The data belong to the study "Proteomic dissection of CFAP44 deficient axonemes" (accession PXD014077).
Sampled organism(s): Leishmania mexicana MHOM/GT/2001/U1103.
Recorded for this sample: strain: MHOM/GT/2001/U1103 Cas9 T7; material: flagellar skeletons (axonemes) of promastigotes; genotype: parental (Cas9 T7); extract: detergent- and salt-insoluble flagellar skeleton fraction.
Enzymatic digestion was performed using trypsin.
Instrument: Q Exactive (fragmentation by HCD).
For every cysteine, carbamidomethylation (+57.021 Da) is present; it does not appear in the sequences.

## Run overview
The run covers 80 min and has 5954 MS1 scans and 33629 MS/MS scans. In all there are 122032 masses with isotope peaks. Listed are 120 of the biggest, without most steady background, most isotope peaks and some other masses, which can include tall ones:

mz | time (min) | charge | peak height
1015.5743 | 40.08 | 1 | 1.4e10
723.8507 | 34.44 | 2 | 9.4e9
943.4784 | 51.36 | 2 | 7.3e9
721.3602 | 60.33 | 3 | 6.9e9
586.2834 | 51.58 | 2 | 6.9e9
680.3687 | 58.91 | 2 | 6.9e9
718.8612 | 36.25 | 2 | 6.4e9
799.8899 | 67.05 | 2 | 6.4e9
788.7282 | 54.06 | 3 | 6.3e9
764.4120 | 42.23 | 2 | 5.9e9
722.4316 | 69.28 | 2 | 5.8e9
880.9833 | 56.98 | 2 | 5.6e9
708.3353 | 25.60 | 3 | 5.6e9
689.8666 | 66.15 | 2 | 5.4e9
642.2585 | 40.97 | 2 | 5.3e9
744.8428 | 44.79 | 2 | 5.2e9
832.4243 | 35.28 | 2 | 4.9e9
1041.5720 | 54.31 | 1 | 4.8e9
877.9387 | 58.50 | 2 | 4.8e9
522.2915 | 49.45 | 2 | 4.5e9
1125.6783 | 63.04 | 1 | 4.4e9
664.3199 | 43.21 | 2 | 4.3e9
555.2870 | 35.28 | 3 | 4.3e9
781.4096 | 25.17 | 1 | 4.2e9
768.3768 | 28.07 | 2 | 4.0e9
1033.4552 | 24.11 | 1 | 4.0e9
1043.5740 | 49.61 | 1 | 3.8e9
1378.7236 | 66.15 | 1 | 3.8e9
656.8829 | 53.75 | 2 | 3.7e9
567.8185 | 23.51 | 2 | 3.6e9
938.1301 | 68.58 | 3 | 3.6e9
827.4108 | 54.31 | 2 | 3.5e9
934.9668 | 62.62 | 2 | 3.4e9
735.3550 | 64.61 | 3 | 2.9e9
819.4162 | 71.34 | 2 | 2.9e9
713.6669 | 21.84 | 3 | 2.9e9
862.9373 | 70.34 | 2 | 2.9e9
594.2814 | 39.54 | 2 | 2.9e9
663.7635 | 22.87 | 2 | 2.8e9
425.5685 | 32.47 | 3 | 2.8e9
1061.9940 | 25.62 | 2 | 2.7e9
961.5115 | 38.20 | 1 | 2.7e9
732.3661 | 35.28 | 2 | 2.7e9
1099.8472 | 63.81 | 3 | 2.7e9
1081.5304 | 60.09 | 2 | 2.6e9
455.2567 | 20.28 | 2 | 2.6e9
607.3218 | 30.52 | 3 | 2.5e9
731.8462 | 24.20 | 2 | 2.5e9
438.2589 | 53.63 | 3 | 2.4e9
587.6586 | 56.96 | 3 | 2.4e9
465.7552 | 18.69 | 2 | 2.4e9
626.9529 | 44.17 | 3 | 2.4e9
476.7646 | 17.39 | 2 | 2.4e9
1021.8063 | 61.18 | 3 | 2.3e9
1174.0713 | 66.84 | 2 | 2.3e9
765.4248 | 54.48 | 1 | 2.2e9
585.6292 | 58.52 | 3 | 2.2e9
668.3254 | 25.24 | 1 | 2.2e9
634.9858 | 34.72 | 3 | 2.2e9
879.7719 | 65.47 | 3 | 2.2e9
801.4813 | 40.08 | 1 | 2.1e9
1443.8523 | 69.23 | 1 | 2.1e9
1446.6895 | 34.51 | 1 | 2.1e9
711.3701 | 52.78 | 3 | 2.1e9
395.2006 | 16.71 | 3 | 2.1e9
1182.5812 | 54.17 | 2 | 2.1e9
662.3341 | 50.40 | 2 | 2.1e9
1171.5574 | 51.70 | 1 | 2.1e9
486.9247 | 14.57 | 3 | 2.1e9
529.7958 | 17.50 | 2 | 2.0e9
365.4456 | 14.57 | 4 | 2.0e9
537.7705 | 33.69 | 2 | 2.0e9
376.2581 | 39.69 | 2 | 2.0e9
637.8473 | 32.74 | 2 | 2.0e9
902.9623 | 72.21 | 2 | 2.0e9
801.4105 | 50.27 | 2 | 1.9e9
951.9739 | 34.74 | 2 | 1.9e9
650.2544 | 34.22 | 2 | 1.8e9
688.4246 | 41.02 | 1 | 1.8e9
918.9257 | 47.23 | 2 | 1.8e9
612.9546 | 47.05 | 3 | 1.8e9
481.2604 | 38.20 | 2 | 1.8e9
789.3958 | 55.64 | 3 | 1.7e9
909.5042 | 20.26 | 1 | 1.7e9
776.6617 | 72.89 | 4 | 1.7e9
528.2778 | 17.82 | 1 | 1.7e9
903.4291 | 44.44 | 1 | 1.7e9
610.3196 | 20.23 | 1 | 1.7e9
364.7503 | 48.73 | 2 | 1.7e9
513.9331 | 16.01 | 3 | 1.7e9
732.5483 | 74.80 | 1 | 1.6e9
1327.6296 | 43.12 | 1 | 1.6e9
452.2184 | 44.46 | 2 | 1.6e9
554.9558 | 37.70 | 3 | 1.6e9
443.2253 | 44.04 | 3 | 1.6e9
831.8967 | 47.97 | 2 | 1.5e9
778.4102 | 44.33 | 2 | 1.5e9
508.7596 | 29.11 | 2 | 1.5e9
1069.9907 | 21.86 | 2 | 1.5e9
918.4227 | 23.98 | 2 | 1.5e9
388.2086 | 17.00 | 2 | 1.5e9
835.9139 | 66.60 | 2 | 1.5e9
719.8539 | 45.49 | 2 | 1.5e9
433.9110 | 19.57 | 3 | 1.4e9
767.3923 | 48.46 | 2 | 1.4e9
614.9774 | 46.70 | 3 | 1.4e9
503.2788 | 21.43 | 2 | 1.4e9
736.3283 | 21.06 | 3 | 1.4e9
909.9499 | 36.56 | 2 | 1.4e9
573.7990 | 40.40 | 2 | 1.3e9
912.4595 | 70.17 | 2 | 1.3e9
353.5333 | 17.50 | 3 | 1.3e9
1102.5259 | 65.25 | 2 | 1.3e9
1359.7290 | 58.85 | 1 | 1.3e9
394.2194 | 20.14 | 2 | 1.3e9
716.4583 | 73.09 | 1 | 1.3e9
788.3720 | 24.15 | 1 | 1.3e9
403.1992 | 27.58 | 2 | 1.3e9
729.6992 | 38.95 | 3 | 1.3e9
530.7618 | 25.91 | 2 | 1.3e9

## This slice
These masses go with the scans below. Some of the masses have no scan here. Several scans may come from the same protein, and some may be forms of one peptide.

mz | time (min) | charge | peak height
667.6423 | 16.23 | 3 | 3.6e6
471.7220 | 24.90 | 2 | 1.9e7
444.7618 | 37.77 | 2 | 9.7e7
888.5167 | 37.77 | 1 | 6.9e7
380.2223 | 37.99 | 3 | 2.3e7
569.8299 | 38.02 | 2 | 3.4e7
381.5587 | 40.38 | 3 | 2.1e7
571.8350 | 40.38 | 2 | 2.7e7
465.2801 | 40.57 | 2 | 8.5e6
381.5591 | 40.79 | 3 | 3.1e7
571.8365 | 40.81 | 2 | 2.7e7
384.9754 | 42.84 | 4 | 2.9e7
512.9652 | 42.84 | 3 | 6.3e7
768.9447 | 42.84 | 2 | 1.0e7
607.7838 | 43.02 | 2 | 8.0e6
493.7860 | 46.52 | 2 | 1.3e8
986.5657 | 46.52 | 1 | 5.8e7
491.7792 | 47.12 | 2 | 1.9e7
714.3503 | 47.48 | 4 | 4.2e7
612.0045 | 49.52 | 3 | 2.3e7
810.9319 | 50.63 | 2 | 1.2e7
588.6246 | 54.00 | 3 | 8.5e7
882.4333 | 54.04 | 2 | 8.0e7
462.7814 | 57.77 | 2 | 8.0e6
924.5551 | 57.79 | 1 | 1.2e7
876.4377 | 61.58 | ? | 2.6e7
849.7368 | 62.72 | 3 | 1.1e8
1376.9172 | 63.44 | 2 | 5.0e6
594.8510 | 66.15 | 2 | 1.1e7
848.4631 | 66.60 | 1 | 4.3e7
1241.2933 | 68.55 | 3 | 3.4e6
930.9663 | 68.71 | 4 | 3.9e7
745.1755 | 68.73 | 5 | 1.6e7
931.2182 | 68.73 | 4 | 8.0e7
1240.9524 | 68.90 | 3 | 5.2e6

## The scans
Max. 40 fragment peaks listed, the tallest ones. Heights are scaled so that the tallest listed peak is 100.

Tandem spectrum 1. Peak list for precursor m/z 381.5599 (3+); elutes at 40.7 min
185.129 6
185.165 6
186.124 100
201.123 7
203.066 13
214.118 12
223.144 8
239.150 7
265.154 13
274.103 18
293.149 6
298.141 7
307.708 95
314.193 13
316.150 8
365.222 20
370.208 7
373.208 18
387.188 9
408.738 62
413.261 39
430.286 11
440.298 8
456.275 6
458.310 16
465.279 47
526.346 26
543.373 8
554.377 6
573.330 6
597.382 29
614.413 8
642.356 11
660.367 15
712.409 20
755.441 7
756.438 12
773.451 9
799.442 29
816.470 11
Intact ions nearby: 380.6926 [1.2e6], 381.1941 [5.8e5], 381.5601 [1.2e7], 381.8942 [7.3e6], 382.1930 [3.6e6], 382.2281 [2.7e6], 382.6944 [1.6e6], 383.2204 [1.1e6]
Peak identities: 430.286: y3 | 543.373: y4 | 614.413: y5 | 307.708: y5^2 | 365.222: y6^2 | 816.470: y7 | 408.738: y7^2 | 465.279: y8^2 | 214.118: b2 | 314.193: y2-NH3 | 413.261: y3-NH3 | 526.346: y4-NH3 | 597.382: y5-NH3 | 712.409: y6-NH3 | 799.442: y7-NH3 | 456.275: y8-H2O^2 | 186.124: a2 | 185.129: internal AL | 201.123: internal LS | 203.066: internal SD | 274.103: internal SDA | 298.141: internal LSD-H2O | 316.150: internal LSD | 387.188: internal LSDA | 440.298: internal ALVR
Sequence: NVLSDALVRR
Confidence: high
Other possibilities: none found
From: Small ribosomal subunit protein eS1 (LmxM_34_0400a_1, E8NHI0)

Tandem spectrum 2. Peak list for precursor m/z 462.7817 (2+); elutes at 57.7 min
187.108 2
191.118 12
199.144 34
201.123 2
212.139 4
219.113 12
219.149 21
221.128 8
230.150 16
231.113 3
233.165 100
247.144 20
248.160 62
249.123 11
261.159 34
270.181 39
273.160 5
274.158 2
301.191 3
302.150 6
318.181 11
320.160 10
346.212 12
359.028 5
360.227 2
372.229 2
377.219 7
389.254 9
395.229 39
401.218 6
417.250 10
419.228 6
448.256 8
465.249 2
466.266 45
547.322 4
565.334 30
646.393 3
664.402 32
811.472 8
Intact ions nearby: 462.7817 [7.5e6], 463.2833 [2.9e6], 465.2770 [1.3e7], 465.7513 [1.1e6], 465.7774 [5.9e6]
Peak identities: 248.160: y2 | 395.229: y3 | 466.266: y4 | 565.334: y5 | 664.402: y6 | 811.472: y7 | 261.159: b2 | 360.227: b3 | 230.150: y2-H2O | 377.219: y3-H2O | 448.256: y4-H2O | 547.322: y5-H2O | 646.393: y6-H2O | 233.165: a2 | 191.118: internal AF-CO | 199.144: internal VV | 219.113: internal AF | 219.149: internal FV-CO | 221.128: internal FT-CO | 231.113: internal FT-H2O | 247.144: internal FV | 249.123: internal FT | 270.181: internal VVA | 302.150: internal AFT-H2O | 318.181: internal VAF | 320.160: internal AFT | 346.212: internal FVV | 417.250: internal FVVA | 419.228: internal VAFT
Sequence: LFVVAFTK
Confidence: high
Other possibilities: none found
From: Small ribosomal subunit protein eS1 (LmxM_34_0400a_1, E8NHI0)

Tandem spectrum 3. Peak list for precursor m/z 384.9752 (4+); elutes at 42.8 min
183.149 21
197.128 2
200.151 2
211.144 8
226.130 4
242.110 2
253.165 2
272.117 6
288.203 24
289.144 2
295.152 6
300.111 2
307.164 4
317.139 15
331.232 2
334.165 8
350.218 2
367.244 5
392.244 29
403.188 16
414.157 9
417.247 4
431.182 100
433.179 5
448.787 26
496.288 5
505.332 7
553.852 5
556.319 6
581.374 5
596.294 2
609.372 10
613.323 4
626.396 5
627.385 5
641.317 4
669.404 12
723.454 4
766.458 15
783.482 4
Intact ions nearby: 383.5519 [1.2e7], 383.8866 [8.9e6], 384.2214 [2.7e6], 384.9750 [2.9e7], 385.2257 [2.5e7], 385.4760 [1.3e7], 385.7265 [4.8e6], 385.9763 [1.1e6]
Peak identities: 288.203: y2 | 417.247: y3 | 783.482: y6 | 392.244: y6^2 | 448.787: y7^2 | 505.332: y8^2 | 553.852: y9^2 | 317.139: b2 | 431.182: b3 | 641.317: b5 | 556.319: y4-NH3 | 669.404: y5-NH3 | 766.458: y6-NH3 | 300.111: b2-NH3 | 414.157: b3-NH3 | 289.144: a2 | 403.188: a3 | 613.323: a5 | 183.149: internal PI-CO | 211.144: internal PI | 367.244: internal PLR | 496.288: internal PLRE | 609.372: internal PLREL
Sequence: RCNPILPLRELR
Confidence: high
Other possibilities: none found
From: Small ribosomal subunit protein eS1 (LmxM_34_0400a_1, E8NHI0)

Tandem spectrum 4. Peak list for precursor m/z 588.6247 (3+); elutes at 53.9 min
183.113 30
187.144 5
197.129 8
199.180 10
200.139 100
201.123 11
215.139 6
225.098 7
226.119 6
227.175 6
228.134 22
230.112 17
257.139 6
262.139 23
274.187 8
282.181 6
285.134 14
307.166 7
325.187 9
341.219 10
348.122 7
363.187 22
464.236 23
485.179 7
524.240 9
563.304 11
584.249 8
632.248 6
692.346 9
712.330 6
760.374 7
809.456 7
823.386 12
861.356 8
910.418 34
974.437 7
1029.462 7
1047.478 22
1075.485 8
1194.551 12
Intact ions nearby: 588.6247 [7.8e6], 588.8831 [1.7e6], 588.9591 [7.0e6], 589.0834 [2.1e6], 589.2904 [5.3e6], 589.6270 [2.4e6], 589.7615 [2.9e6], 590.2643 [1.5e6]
Peak identities: 262.139: y2 | 363.187: y3 | 464.236: y4 | 563.304: y5 | 692.346: y6 | 823.386: y7 | 910.418: y8 | 1047.478: y9 | 524.240: y9^2 | 1194.551: y10 | 712.330: y12^2 | 228.134: b2 | 341.219: b3 | 1029.462: y9-H2O | 200.139: a2 | 183.113: internal VT-H2O | 187.144: internal LT-CO | 197.129: internal LT-H2O | 199.180: internal LL-CO | 201.123: internal VT | 215.139: internal LT | 225.098: internal HS | 227.175: internal LL | 230.112: internal TQ | 257.139: internal FH-CO | 285.134: internal FH | 348.122: internal SME | 485.179: internal HSME
Sequence: NLLTQFHSMEVTTDK
Confidence: high
Other possibilities: none found
From: Small ribosomal subunit protein eS1 (LmxM_34_0400a_1, E8NHI0)

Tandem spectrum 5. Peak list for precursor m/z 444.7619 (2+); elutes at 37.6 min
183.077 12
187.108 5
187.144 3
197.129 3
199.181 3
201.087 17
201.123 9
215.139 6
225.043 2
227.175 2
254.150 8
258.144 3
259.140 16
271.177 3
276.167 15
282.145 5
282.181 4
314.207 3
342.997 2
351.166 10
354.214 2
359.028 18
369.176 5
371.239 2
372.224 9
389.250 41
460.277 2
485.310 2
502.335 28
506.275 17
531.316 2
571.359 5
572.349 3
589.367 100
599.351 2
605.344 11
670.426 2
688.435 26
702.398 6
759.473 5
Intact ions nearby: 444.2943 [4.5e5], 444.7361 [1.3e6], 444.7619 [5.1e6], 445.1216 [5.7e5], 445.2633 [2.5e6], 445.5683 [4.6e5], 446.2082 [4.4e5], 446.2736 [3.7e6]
Peak identities: 276.167: y2 | 389.250: y3 | 502.335: y4 | 589.367: y5 | 688.435: y6 | 759.473: y7 | 201.087: b2 | 259.140: y2-NH3 | 371.239: y3-H2O | 372.224: y3-NH3 | 485.310: y4-NH3 | 571.359: y5-H2O | 670.426: y6-H2O | 183.077: b2-H2O | 282.145: b3-H2O | 369.176: b4-H2O | 187.108: internal VS | 187.144: internal LT-CO | 197.129: internal LT-H2O | 199.181: internal LL-CO | 201.123: internal SL | 215.139: internal LT | 227.175: internal LL | 258.144: internal AVS | 314.207: internal SLL
Sequence: EAVSLLTR
Confidence: high
Other possibilities: none found
From: Small ribosomal subunit protein eS1 (LmxM_34_0400a_1, E8NHI0)

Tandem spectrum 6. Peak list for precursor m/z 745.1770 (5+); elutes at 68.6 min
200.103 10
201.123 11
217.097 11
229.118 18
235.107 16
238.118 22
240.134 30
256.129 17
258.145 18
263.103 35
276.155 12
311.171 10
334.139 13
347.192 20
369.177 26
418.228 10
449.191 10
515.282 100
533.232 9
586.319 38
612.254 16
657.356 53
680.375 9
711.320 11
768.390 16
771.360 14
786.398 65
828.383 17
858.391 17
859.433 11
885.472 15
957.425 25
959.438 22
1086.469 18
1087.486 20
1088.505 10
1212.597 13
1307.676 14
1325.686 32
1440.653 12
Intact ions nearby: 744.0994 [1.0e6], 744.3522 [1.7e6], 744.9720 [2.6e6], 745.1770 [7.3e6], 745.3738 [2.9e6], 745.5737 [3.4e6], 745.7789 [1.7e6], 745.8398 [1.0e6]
Peak identities: 276.155: y2 | 347.192: y3 | 418.228: y4 | 515.282: y5 | 258.145: y5^2 | 586.319: y6 | 657.356: y7 | 786.398: y8 | 885.472: y9 | 263.103: b2 | 334.139: b3 | 533.232: b5 | 1212.597: b12 | 1325.686: b13 | 768.390: y8-H2O | 1307.676: b13-H2O | 235.107: a2 | 200.103: internal AQ | 201.123: internal LS | 229.118: internal VE | 238.118: internal PAS-H2O | 240.134: internal AAP | 256.129: internal PAS | 311.171: internal AAPA | 369.177: internal EAAP
Sequence: FDAQALLSAHGTIPASVEADQREVEEAVEAAPAAEK at M+1
Confidence: fairly high
Other possibilities: none found
From: Small ribosomal subunit protein eS1 (LmxM_34_0400a_1, E8NHI0)

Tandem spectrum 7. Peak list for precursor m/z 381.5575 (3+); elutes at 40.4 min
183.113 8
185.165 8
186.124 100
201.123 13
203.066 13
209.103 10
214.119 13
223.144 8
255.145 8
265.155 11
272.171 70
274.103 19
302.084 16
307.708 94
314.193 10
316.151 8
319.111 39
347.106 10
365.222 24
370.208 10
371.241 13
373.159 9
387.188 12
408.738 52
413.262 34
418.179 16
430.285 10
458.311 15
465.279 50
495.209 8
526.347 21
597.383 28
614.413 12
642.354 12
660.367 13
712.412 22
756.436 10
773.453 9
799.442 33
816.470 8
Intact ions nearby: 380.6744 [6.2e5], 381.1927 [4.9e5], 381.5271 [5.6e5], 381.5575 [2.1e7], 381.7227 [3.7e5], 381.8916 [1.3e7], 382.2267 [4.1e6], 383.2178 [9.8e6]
The same precursor as scan 1 and at about the same time. Recurring here: scan 1's b2, y3, y5, y5^2, y6^2, y7, y7^2 and y8^2.
Peak identities: 430.285: y3 | 614.413: y5 | 307.708: y5^2 | 365.222: y6^2 | 816.470: y7 | 408.738: y7^2 | 465.279: y8^2 | 214.119: b2 | 314.193: y2-NH3 | 413.262: y3-NH3 | 526.347: y4-NH3 | 597.383: y5-NH3 | 712.412: y6-NH3 | 799.442: y7-NH3 | 186.124: a2 | 183.113: internal LS-H2O | 201.123: internal LS | 203.066: internal SD | 274.103: internal SDA | 316.151: internal LSD | 387.188: internal LSDA
Sequence: NVLSDALVRR
Confidence: fairly high
Other possibilities: none found
From: Small ribosomal subunit protein eS1 (LmxM_34_0400a_1, E8NHI0)

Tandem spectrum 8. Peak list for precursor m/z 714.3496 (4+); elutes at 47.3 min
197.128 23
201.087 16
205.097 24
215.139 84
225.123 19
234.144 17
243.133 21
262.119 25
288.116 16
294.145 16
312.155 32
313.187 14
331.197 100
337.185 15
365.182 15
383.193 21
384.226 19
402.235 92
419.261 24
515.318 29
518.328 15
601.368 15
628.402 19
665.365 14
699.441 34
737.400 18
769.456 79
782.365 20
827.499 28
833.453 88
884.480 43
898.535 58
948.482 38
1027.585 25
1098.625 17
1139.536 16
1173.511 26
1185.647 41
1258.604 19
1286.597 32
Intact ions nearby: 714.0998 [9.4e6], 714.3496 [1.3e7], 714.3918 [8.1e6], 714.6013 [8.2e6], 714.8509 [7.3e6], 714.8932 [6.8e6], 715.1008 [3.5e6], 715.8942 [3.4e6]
Peak identities: -
Sequence: none found
Several fragments fit a peptide of similar m/z: ELSAEAQALIAPSK [z=2] - 234.144: y2 | 243.133: b2 | 331.197: y3 | 402.235: y4 | 515.318: y5 | 628.402: y6 | 699.441: y7 | 827.499: y8 | 898.535: y9 | 1027.585: y10 | 1185.647: y12

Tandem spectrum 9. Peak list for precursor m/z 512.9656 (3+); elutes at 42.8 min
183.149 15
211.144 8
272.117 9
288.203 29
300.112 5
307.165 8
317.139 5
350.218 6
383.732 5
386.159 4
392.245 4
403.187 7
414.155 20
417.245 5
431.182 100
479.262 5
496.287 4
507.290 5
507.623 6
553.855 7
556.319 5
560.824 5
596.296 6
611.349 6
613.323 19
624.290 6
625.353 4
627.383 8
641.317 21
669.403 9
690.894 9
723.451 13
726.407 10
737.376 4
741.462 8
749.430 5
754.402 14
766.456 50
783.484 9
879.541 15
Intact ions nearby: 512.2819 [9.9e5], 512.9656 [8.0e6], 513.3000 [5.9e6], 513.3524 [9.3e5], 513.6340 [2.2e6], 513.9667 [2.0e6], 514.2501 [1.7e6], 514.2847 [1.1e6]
The same neutral mass as scan 3, in a different charge state and at about the same time. Recurring here: that scan's b2, b3, b5, y2, y3, y6, y6^2 and y9^2.
Peak identities: 288.203: y2 | 417.245: y3 | 783.484: y6 | 392.245: y6^2 | 553.855: y9^2 | 690.894: y11^2 | 317.139: b2 | 431.182: b3 | 641.317: b5 | 754.402: b6 | 560.824: b9^2 | 556.319: y4-NH3 | 669.403: y5-NH3 | 766.456: y6-NH3 | 383.732: y6-NH3^2 | 879.541: y7-NH3 | 300.112: b2-NH3 | 414.155: b3-NH3 | 624.290: b5-NH3 | 737.376: b6-NH3 | 403.187: a3 | 613.323: a5 | 726.407: a6 | 507.290: precursor-NH3^3 | 183.149: internal PI-CO | 211.144: internal PI | 496.287: internal PLRE | 507.623: precursor-NH3^3+i
Sequence: RCNPILPLRELR
Confidence: high
Other possibilities: none found
From: Small ribosomal subunit protein eS1 (LmxM_34_0400a_1, E8NHI0)

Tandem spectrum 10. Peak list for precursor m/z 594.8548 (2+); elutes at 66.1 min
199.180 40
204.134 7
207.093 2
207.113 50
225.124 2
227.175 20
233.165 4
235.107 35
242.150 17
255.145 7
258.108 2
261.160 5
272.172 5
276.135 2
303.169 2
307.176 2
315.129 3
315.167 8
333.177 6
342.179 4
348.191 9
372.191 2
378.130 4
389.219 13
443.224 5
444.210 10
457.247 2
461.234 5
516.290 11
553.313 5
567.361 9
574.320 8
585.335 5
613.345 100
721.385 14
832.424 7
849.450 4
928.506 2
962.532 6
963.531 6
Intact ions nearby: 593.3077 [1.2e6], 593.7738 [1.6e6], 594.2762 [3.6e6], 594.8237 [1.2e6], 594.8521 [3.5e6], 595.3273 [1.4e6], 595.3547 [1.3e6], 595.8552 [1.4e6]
Peak identities: 204.134: y2 | 333.177: y3 | 461.234: y4 | 574.320: y5 | 721.385: y6 | 849.450: y7 | 962.532: y8 | 227.175: b2 | 315.167: y3-H2O | 443.224: y4-H2O | 444.210: y4-NH3 | 832.424: y7-NH3 | 199.180: a2 | 315.129: internal QEG | 389.219: internal LQF | 963.531: y8+i
Sequence: LLLQFLQEGK
Confidence: high
Other possibilities: none found
From: RNA-binding protein (LMXM_18_0220, E9ARF9)

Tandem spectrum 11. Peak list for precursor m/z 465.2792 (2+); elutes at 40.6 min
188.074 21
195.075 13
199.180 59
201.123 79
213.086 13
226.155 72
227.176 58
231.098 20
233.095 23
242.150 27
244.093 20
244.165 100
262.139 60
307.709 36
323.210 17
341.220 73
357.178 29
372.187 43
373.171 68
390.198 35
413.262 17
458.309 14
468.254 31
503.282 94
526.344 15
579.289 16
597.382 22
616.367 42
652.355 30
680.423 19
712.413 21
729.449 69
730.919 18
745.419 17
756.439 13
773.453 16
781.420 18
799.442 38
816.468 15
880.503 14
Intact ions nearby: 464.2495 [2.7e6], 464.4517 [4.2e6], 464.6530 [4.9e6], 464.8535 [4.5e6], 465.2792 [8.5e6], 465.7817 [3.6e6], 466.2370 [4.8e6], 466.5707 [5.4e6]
Peak identities: 307.709: y5^2 | 729.449: y6 | 816.468: y7 | 201.123: b2 | 413.262: y3-NH3 | 526.344: y4-NH3 | 597.382: y5-NH3 | 712.413: y6-NH3 | 799.442: y7-NH3
Sequence: LSDALVRR
Confidence: medium
Other possibilities: none found
From: Small ribosomal subunit protein eS1 (LmxM_34_0400a_1, E8NHI0), if the peptide is right

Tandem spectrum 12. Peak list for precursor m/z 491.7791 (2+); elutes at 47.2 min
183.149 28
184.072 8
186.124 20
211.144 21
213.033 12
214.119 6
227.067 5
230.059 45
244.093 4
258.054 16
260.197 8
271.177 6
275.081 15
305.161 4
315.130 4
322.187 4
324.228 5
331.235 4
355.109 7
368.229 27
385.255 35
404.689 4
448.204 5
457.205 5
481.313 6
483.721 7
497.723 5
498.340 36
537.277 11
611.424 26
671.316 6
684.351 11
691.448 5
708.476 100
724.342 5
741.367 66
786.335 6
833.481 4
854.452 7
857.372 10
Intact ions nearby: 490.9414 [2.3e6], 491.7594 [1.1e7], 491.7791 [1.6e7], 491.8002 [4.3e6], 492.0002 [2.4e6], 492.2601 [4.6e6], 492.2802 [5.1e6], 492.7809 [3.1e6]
Peak identities: 385.255: y3 | 498.340: y4 | 611.424: y5 | 708.476: y6 | 275.081: b2 | 271.177: y2-NH3 | 368.229: y3-NH3 | 481.313: y4-NH3 | 691.448: y6-NH3 | 258.054: b2-NH3 | 355.109: b3-NH3 | 183.149: internal PI-CO | 211.144: internal PI | 324.228: internal PIL
Sequence: CNPILPLR
Confidence: high
Other possibilities: none found
From: Small ribosomal subunit protein eS1 (LmxM_34_0400a_1, E8NHI0)
Further peaks fit a co-eluting peptide: GAIGFNTFR [z=2] - 322.187: y2 | 537.277: y4 | 684.351: y5 | 741.367: y6 | 854.452: y7

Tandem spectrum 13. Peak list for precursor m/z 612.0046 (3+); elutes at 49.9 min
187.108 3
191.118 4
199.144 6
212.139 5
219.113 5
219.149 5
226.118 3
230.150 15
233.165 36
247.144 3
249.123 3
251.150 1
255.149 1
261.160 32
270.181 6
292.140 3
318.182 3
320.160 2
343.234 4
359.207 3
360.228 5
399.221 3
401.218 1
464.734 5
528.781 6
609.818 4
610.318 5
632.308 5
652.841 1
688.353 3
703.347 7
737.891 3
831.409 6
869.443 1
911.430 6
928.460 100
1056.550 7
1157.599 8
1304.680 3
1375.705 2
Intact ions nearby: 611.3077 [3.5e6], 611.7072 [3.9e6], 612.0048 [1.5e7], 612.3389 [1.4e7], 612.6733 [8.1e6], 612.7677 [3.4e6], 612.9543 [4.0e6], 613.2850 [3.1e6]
Compared with scan 2, the neutral mass is about 909.44 Da heavier. Shared peaks include scan 2's b2 and b3. Shifted by that mass: scan 2's y2 to 1157.599 (y10 here), y3 to 1304.680 (y11 here), y4 to 1375.705 (y12 here).
Peak identities: 632.308: y5 | 703.347: y6 | 831.409: y7 | 928.460: y8 | 464.734: y8^2 | 1056.550: y9 | 528.781: y9^2 | 1157.599: y10 | 1304.680: y11 | 652.841: y11^2 | 1375.705: y12 | 688.353: y12^2 | 737.891: y13^2 | 261.160: b2 | 360.228: b3 | 911.430: y8-NH3 | 233.165: a2 | 191.118: internal AF-CO | 199.144: internal VV | 212.139: internal TK-H2O | 219.113: internal AF | 219.149: internal FV-CO | 226.118: internal PQ | 230.150: internal TK | 247.144: internal FV | 249.123: internal FT | 270.181: internal VVA | 318.182: internal VAF | 320.160: internal AFT
Sequence: LFVVAFTKPQANQQSR
Confidence: high
Other possibilities: none found
From: Small ribosomal subunit protein eS1 (LmxM_34_0400a_1, E8NHI0)

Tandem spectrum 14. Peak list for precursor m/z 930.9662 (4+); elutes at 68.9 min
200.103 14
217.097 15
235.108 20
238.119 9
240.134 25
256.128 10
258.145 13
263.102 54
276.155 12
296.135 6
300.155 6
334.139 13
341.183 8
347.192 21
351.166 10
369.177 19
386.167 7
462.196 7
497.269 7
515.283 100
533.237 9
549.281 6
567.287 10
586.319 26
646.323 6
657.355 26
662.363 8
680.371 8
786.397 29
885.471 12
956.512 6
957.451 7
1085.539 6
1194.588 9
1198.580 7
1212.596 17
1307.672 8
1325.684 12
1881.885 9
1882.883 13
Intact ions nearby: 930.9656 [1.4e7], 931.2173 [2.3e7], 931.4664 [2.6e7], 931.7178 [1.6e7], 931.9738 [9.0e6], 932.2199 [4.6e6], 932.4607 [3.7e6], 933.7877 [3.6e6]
Peak identities: 276.155: y2 | 347.192: y3 | 515.283: y5 | 258.145: y5^2 | 586.319: y6 | 657.355: y7 | 786.397: y8 | 885.471: y9 | 956.512: y10 | 1085.539: y11 | 1198.580: y23^2 | 263.102: b2 | 334.139: b3 | 462.196: b4 | 533.237: b5 | 646.323: b6 | 1212.596: b12 | 1325.684: b13 | 497.269: y5-H2O | 1194.588: b12-H2O | 1307.672: b13-H2O | 235.108: a2 | 200.103: internal AQ | 238.119: internal PAS-H2O | 240.134: internal AAP | 256.128: internal PAS | 296.135: internal SAH | 300.155: internal VEA | 369.177: internal EAAP | 386.167: internal DAQA
Sequence: FDAQALLSAHGTIPASVEADQREVEEAVEAAPAAEK
Confidence: fairly high
Other possibilities: none found
From: Small ribosomal subunit protein eS1 (LmxM_34_0400a_1, E8NHI0)

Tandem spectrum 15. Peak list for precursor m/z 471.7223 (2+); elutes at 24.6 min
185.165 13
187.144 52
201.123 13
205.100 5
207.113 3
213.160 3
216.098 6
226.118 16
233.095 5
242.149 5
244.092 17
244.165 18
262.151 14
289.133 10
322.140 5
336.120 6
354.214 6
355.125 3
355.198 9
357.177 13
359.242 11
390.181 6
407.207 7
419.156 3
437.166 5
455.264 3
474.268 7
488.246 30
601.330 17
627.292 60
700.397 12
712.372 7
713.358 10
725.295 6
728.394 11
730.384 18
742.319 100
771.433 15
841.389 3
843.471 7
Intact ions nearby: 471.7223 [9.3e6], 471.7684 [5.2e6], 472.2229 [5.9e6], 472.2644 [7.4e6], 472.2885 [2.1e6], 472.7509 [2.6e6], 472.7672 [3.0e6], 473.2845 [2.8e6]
Peak identities: 407.207: y3 | 627.292: y5 | 742.319: y6 | 841.389: y7 | 201.123: b2 | 289.133: y2-NH3 | 390.181: y3-NH3 | 725.295: y6-NH3 | 322.140: internal GYT | 336.120: internal DGY | 437.166: internal DGYT
Sequence: TVDGYTMR
Confidence: high
Other possibilities: none found
From: Small ribosomal subunit protein eS1 (LmxM_34_0400a_1, E8NHI0)
Further peaks fit a co-eluting peptide: VLQQDALR [z=2] - 213.160: b2 | 359.242: y3 | 474.268: y4 | 730.384: y6 | 843.471: y7

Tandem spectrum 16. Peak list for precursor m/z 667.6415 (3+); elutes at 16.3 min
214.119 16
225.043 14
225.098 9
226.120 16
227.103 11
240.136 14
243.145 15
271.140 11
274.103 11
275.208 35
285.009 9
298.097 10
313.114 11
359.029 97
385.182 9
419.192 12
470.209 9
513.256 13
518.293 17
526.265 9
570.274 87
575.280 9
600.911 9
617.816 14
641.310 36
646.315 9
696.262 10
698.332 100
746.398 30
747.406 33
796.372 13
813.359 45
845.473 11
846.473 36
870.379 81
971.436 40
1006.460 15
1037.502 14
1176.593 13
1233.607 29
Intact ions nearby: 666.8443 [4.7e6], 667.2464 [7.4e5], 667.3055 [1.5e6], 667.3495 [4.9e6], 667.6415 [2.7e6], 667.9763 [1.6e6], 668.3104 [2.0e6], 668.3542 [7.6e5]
Peak identities: 513.256: y5 | 570.274: y6 | 641.310: y7 | 698.332: y8 | 813.359: y9 | 870.379: y10 | 971.436: y11 | 271.140: b3 | 385.182: b4 | 243.145: a3 | 214.119: internal NV | 225.098: internal HS | 227.103: internal PE | 274.103: internal TGN(+0.98)
Sequence: GNVNKPEGYATGN(+0.98)GAGGGHSR
Confidence: fairly high
Other possibilities: none found
From: RNA-binding protein (LMXM_18_0220, E9ARF9)

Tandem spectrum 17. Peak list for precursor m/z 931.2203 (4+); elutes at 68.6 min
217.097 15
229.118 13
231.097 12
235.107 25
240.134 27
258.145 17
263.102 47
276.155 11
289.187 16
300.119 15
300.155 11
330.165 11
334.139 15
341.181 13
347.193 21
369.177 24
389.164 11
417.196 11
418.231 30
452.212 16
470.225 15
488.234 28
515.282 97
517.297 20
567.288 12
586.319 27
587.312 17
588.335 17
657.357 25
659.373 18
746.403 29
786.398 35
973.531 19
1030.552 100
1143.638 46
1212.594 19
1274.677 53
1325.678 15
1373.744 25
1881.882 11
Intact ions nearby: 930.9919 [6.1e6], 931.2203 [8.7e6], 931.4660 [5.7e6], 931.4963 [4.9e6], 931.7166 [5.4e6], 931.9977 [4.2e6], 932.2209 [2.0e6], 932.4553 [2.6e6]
Peak identities: 276.155: y2 | 347.193: y3 | 418.231: y4 | 515.282: y5 | 258.145: y5^2 | 586.319: y6 | 657.357: y7 | 786.398: y8 | 263.102: b2 | 334.139: b3 | 1212.594: b12 | 1325.678: b13 | 330.165: y3-NH3 | 235.107: a2 | 240.134: internal AAP | 300.155: internal VEA | 369.177: internal EAAP
Sequence: FDAQALLSAHGTIPASVEADQREVEEAVEAAPAAEK at M+1
Confidence: fairly high
Other possibilities: none found
From: Small ribosomal subunit protein eS1 (LmxM_34_0400a_1, E8NHI0)

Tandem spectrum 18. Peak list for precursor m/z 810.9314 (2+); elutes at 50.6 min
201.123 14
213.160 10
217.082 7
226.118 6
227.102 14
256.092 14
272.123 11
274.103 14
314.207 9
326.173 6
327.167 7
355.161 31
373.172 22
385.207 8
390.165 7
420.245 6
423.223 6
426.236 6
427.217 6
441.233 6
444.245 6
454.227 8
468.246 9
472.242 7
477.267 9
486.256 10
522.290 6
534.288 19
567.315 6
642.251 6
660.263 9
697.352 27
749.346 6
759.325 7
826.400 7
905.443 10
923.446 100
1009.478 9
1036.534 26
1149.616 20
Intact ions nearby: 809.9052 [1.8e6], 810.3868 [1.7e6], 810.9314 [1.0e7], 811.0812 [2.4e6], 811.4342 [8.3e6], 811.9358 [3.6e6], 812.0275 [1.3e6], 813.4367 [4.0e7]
Peak identities: 420.245: y4 | 477.267: y5 | 534.288: y6 | 697.352: y7 | 826.400: y8 | 923.446: y9 | 1036.534: y10 | 1149.616: y11 | 272.123: b3 | 373.172: b4 | 472.242: b5 | 905.443: y9-H2O | 355.161: b4-H2O | 454.227: b5-H2O | 567.315: b6-H2O | 444.245: a5 | 201.123: internal TV | 213.160: internal VL | 217.082: internal DT | 227.102: internal PE | 256.092: internal GDT-H2O | 274.103: internal GDT | 314.207: internal TVL | 390.165: internal PEY
Sequence: VGDTVLLPEYGGSSVK
Confidence: high
Other possibilities: none found
From: Putative 10 kDa heat shock protein (LMXM_26_0620, E9AY41)

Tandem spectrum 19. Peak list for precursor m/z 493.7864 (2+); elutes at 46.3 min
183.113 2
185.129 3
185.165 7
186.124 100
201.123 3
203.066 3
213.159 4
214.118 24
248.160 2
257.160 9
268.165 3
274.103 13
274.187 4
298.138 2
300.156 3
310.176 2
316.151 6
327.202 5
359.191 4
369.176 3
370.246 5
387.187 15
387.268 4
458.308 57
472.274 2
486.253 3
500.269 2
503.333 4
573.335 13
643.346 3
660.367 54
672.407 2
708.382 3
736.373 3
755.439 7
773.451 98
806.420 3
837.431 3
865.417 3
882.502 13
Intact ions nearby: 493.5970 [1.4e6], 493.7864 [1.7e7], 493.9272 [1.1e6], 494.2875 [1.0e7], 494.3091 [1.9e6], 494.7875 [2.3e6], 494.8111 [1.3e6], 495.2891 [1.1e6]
Relative to scan 7, the neutral mass is about 156.09 Da lighter. Shared peaks include that scan's b2. Shifted by that mass: that scan's y3 to 274.187 (y2 here), y5 to 458.308 (y4 here), y7 to 660.367 (y6 here).
Peak identities: 274.187: y2 | 387.268: y3 | 458.308: y4 | 573.335: y5 | 660.367: y6 | 773.451: y7 | 214.118: b2 | 327.202: b3 | 257.160: y2-NH3 | 370.246: y3-NH3 | 643.346: y6-NH3 | 755.439: y7-H2O | 310.176: b3-NH3 | 186.124: a2 | 183.113: internal LS-H2O | 185.129: internal AL | 185.165: internal VL-CO | 201.123: internal LS | 203.066: internal SD | 213.159: internal VL | 274.103: internal SDA | 298.138: internal LSD-H2O | 300.156: internal DAL | 316.151: internal LSD | 387.187: internal LSDA
Sequence: NVLSDALVR
Confidence: high
Other possibilities: none found
From: Small ribosomal subunit protein eS1 (LmxM_34_0400a_1, E8NHI0)

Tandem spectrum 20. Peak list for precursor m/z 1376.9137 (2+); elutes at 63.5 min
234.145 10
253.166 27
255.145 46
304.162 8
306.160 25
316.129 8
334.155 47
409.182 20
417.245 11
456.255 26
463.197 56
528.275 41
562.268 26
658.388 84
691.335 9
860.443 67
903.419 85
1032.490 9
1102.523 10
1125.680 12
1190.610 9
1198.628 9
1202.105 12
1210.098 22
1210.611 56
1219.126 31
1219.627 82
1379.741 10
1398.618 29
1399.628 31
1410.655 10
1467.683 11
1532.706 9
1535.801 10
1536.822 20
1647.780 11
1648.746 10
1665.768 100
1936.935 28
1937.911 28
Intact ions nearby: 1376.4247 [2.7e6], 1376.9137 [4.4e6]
Peak identities: -
Sequence: unknown

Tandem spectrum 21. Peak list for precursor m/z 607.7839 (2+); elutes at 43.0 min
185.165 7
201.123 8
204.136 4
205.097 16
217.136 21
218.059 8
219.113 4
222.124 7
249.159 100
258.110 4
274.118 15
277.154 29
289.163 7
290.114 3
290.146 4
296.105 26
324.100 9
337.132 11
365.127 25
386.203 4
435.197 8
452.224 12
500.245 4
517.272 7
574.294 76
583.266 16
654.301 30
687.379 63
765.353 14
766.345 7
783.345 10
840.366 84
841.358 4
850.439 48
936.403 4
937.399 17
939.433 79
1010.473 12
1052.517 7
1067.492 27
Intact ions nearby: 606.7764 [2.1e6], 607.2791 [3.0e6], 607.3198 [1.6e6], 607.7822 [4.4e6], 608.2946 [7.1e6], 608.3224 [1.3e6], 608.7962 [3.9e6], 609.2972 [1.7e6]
Peak identities: 290.146: y2 | 517.272: y4 | 574.294: y5 | 687.379: y6 | 850.439: y7 | 1010.473: y8 | 1067.492: y9 | 205.097: b2 | 365.127: b3 | 386.203: y3-NH3 | 500.245: y4-NH3 | 337.132: a3
Sequence: FGCYIGNIDR
Confidence: high
Other possibilities: none found
From: RNA-binding protein (LMXM_18_0220, E9ARF9)

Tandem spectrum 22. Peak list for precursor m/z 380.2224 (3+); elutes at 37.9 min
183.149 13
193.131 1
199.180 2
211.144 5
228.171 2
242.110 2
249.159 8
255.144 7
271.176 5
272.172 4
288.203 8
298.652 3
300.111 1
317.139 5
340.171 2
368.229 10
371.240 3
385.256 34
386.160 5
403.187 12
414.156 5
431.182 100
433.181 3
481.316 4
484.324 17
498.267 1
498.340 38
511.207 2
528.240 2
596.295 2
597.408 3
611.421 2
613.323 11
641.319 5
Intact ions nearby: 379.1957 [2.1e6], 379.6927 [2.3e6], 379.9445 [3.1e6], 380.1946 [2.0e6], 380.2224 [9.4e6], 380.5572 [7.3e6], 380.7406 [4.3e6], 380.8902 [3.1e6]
Against scan 12, the neutral mass is about 156.10 Da heavier. Recurring here: that scan's y3, y4 and y5. Shifted by that mass: that scan's b2 to 431.182 (b3 here).
Peak identities: 288.203: y2 | 385.256: y3 | 193.131: y3^2 | 498.340: y4 | 611.421: y5 | 317.139: b2 | 431.182: b3 | 641.319: b5 | 271.176: y2-NH3 | 368.229: y3-NH3 | 481.316: y4-NH3 | 300.111: b2-NH3 | 414.156: b3-NH3 | 511.207: b4-NH3 | 403.187: a3 | 613.323: a5 | 183.149: internal PI-CO | 211.144: internal PI
Sequence: RCNPILPLR
Confidence: high
Other possibilities: none found
From: Small ribosomal subunit protein eS1 (LmxM_34_0400a_1, E8NHI0)

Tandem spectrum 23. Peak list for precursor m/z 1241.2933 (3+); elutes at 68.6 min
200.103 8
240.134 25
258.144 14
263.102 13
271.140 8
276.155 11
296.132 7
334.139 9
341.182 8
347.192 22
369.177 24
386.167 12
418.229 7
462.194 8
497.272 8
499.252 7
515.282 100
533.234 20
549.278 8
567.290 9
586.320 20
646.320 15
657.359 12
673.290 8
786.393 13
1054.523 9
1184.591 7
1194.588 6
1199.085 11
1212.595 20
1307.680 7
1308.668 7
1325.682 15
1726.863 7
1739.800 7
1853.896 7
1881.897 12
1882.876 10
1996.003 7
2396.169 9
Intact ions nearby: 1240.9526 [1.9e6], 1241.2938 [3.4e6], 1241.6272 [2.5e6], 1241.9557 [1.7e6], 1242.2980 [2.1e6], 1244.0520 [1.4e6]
Peak identities: 276.155: y2 | 347.192: y3 | 418.229: y4 | 515.282: y5 | 258.144: y5^2 | 586.320: y6 | 657.359: y7 | 786.393: y8 | 1726.863: y16 | 2396.169: y23 | 263.102: b2 | 334.139: b3 | 462.194: b4 | 533.234: b5 | 646.320: b6 | 1054.523: b10 | 1212.595: b12 | 1325.682: b13 | 497.272: y5-H2O | 1194.588: b12-H2O | 1307.680: b13-H2O | 1308.668: b13-NH3 | 200.103: internal AQ | 240.134: internal AAP | 271.140: internal AQA | 296.132: internal SAH | 369.177: internal EAAP | 386.167: internal DAQA
Sequence: FDAQALLSAHGTIPASVEADQREVEEAVEAAPAAEK at M+1
Confidence: fairly high
Other possibilities: none found
From: Small ribosomal subunit protein eS1 (LmxM_34_0400a_1, E8NHI0)

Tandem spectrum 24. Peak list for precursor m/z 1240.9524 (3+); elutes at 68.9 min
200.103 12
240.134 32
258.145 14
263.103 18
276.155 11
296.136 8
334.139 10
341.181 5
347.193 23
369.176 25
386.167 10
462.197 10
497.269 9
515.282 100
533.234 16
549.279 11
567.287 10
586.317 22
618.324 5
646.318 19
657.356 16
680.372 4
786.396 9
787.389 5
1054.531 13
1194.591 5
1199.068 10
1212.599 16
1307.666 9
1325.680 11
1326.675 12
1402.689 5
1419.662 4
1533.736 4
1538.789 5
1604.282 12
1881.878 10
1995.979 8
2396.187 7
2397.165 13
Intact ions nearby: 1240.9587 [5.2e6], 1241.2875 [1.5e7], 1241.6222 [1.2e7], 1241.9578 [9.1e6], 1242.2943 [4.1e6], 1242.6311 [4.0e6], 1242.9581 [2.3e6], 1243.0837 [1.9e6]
The same neutral mass as scan 14, in a different charge state and at about the same time. The peaks in common include that scan's b13, y2, y3, y5, y5^2, y6, y7 and y8.
Peak identities: 276.155: y2 | 347.193: y3 | 515.282: y5 | 258.145: y5^2 | 586.317: y6 | 657.356: y7 | 786.396: y8 | 1402.689: y27^2 | 263.103: b2 | 334.139: b3 | 462.197: b4 | 533.234: b5 | 646.318: b6 | 1054.531: b10 | 1212.599: b12 | 1325.680: b13 | 497.269: y5-H2O | 1194.591: b12-H2O | 1307.666: b13-H2O | 618.324: a6 | 200.103: internal AQ | 240.134: internal AAP | 296.136: internal SAH | 369.176: internal EAAP | 386.167: internal DAQA | 1326.675: b13+i
Sequence: FDAQALLSAHGTIPASVEADQREVEEAVEAAPAAEK
Confidence: fairly high
Other possibilities: none found
From: Small ribosomal subunit protein eS1 (LmxM_34_0400a_1, E8NHI0)

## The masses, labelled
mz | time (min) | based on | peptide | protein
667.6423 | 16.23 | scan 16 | GNVNKPEGYATGN(+0.98)GAGGGHSR | RNA-binding protein (E9ARF9)
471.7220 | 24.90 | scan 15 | TVDGYTMR | Small ribosomal subunit protein eS1 (E8NHI0)
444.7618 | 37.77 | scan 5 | EAVSLLTR | Small ribosomal subunit protein eS1 (E8NHI0)
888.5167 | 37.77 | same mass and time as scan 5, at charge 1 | EAVSLLTR | Small ribosomal subunit protein eS1 (E8NHI0)
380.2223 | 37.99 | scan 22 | RCNPILPLR | Small ribosomal subunit protein eS1 (E8NHI0)
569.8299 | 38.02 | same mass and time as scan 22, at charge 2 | RCNPILPLR | Small ribosomal subunit protein eS1 (E8NHI0)
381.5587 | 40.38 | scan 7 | NVLSDALVRR | Small ribosomal subunit protein eS1 (E8NHI0)
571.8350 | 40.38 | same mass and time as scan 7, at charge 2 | NVLSDALVRR | Small ribosomal subunit protein eS1 (E8NHI0)
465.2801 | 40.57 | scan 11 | LSDALVRR (uncertain) | Small ribosomal subunit protein eS1 (E8NHI0), if the peptide is right
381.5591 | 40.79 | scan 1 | NVLSDALVRR | Small ribosomal subunit protein eS1 (E8NHI0)
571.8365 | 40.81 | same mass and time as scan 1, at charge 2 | NVLSDALVRR | Small ribosomal subunit protein eS1 (E8NHI0)
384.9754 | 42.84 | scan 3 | RCNPILPLRELR | Small ribosomal subunit protein eS1 (E8NHI0)
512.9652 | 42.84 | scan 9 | RCNPILPLRELR | Small ribosomal subunit protein eS1 (E8NHI0)
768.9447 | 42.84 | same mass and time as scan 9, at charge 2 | RCNPILPLRELR | Small ribosomal subunit protein eS1 (E8NHI0)
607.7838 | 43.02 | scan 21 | FGCYIGNIDR | RNA-binding protein (E9ARF9)
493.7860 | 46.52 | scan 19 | NVLSDALVR | Small ribosomal subunit protein eS1 (E8NHI0)
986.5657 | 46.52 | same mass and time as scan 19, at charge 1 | NVLSDALVR | Small ribosomal subunit protein eS1 (E8NHI0)
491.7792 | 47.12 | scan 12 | CNPILPLR | Small ribosomal subunit protein eS1 (E8NHI0)
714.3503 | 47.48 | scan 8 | no label | -
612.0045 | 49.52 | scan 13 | LFVVAFTKPQANQQSR | Small ribosomal subunit protein eS1 (E8NHI0)
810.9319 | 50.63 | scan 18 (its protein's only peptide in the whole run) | VGDTVLLPEYGGSSVK | Putative 10 kDa heat shock protein (E9AY41) (rests on one peptide)
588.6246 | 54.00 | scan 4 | NLLTQFHSMEVTTDK | Small ribosomal subunit protein eS1 (E8NHI0)
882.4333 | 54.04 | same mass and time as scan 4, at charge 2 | NLLTQFHSMEVTTDK | Small ribosomal subunit protein eS1 (E8NHI0)
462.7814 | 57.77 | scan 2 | LFVVAFTK | Small ribosomal subunit protein eS1 (E8NHI0)
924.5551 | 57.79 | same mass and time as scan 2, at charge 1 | LFVVAFTK | Small ribosomal subunit protein eS1 (E8NHI0)
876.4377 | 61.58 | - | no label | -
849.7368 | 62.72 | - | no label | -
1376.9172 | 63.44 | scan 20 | no label | -
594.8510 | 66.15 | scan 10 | LLLQFLQEGK | RNA-binding protein (E9ARF9)
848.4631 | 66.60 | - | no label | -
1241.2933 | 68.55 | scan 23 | FDAQALLSAHGTIPASVEADQREVEEAVEAAPAAEK at M+1 | Small ribosomal subunit protein eS1 (E8NHI0)
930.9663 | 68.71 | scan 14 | FDAQALLSAHGTIPASVEADQREVEEAVEAAPAAEK | Small ribosomal subunit protein eS1 (E8NHI0)
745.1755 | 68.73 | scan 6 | FDAQALLSAHGTIPASVEADQREVEEAVEAAPAAEK at M+1 | Small ribosomal subunit protein eS1 (E8NHI0)
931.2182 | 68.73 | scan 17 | FDAQALLSAHGTIPASVEADQREVEEAVEAAPAAEK at M+1 | Small ribosomal subunit protein eS1 (E8NHI0)
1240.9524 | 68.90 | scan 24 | FDAQALLSAHGTIPASVEADQREVEEAVEAAPAAEK | Small ribosomal subunit protein eS1 (E8NHI0)

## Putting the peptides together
- Scans 1, 2, 3, 4, 5, 6, 7, 9, 12, 13, 14, 15, 17, 19, 22, 23 and 24: 11 peptides of Small ribosomal subunit protein eS1 (LmxM_34_0400a_1, E8NHI0). These scans cover residues 98-112, 132-155, 186-214 and 226-261 of its 264 residues. Scan 11 may belong here too.
- Scans 10, 16 and 21: 3 peptides of RNA-binding protein (LMXM_18_0220, E9ARF9). These scans cover residues 10-19, 85-105 and 135-144 of its 408 residues.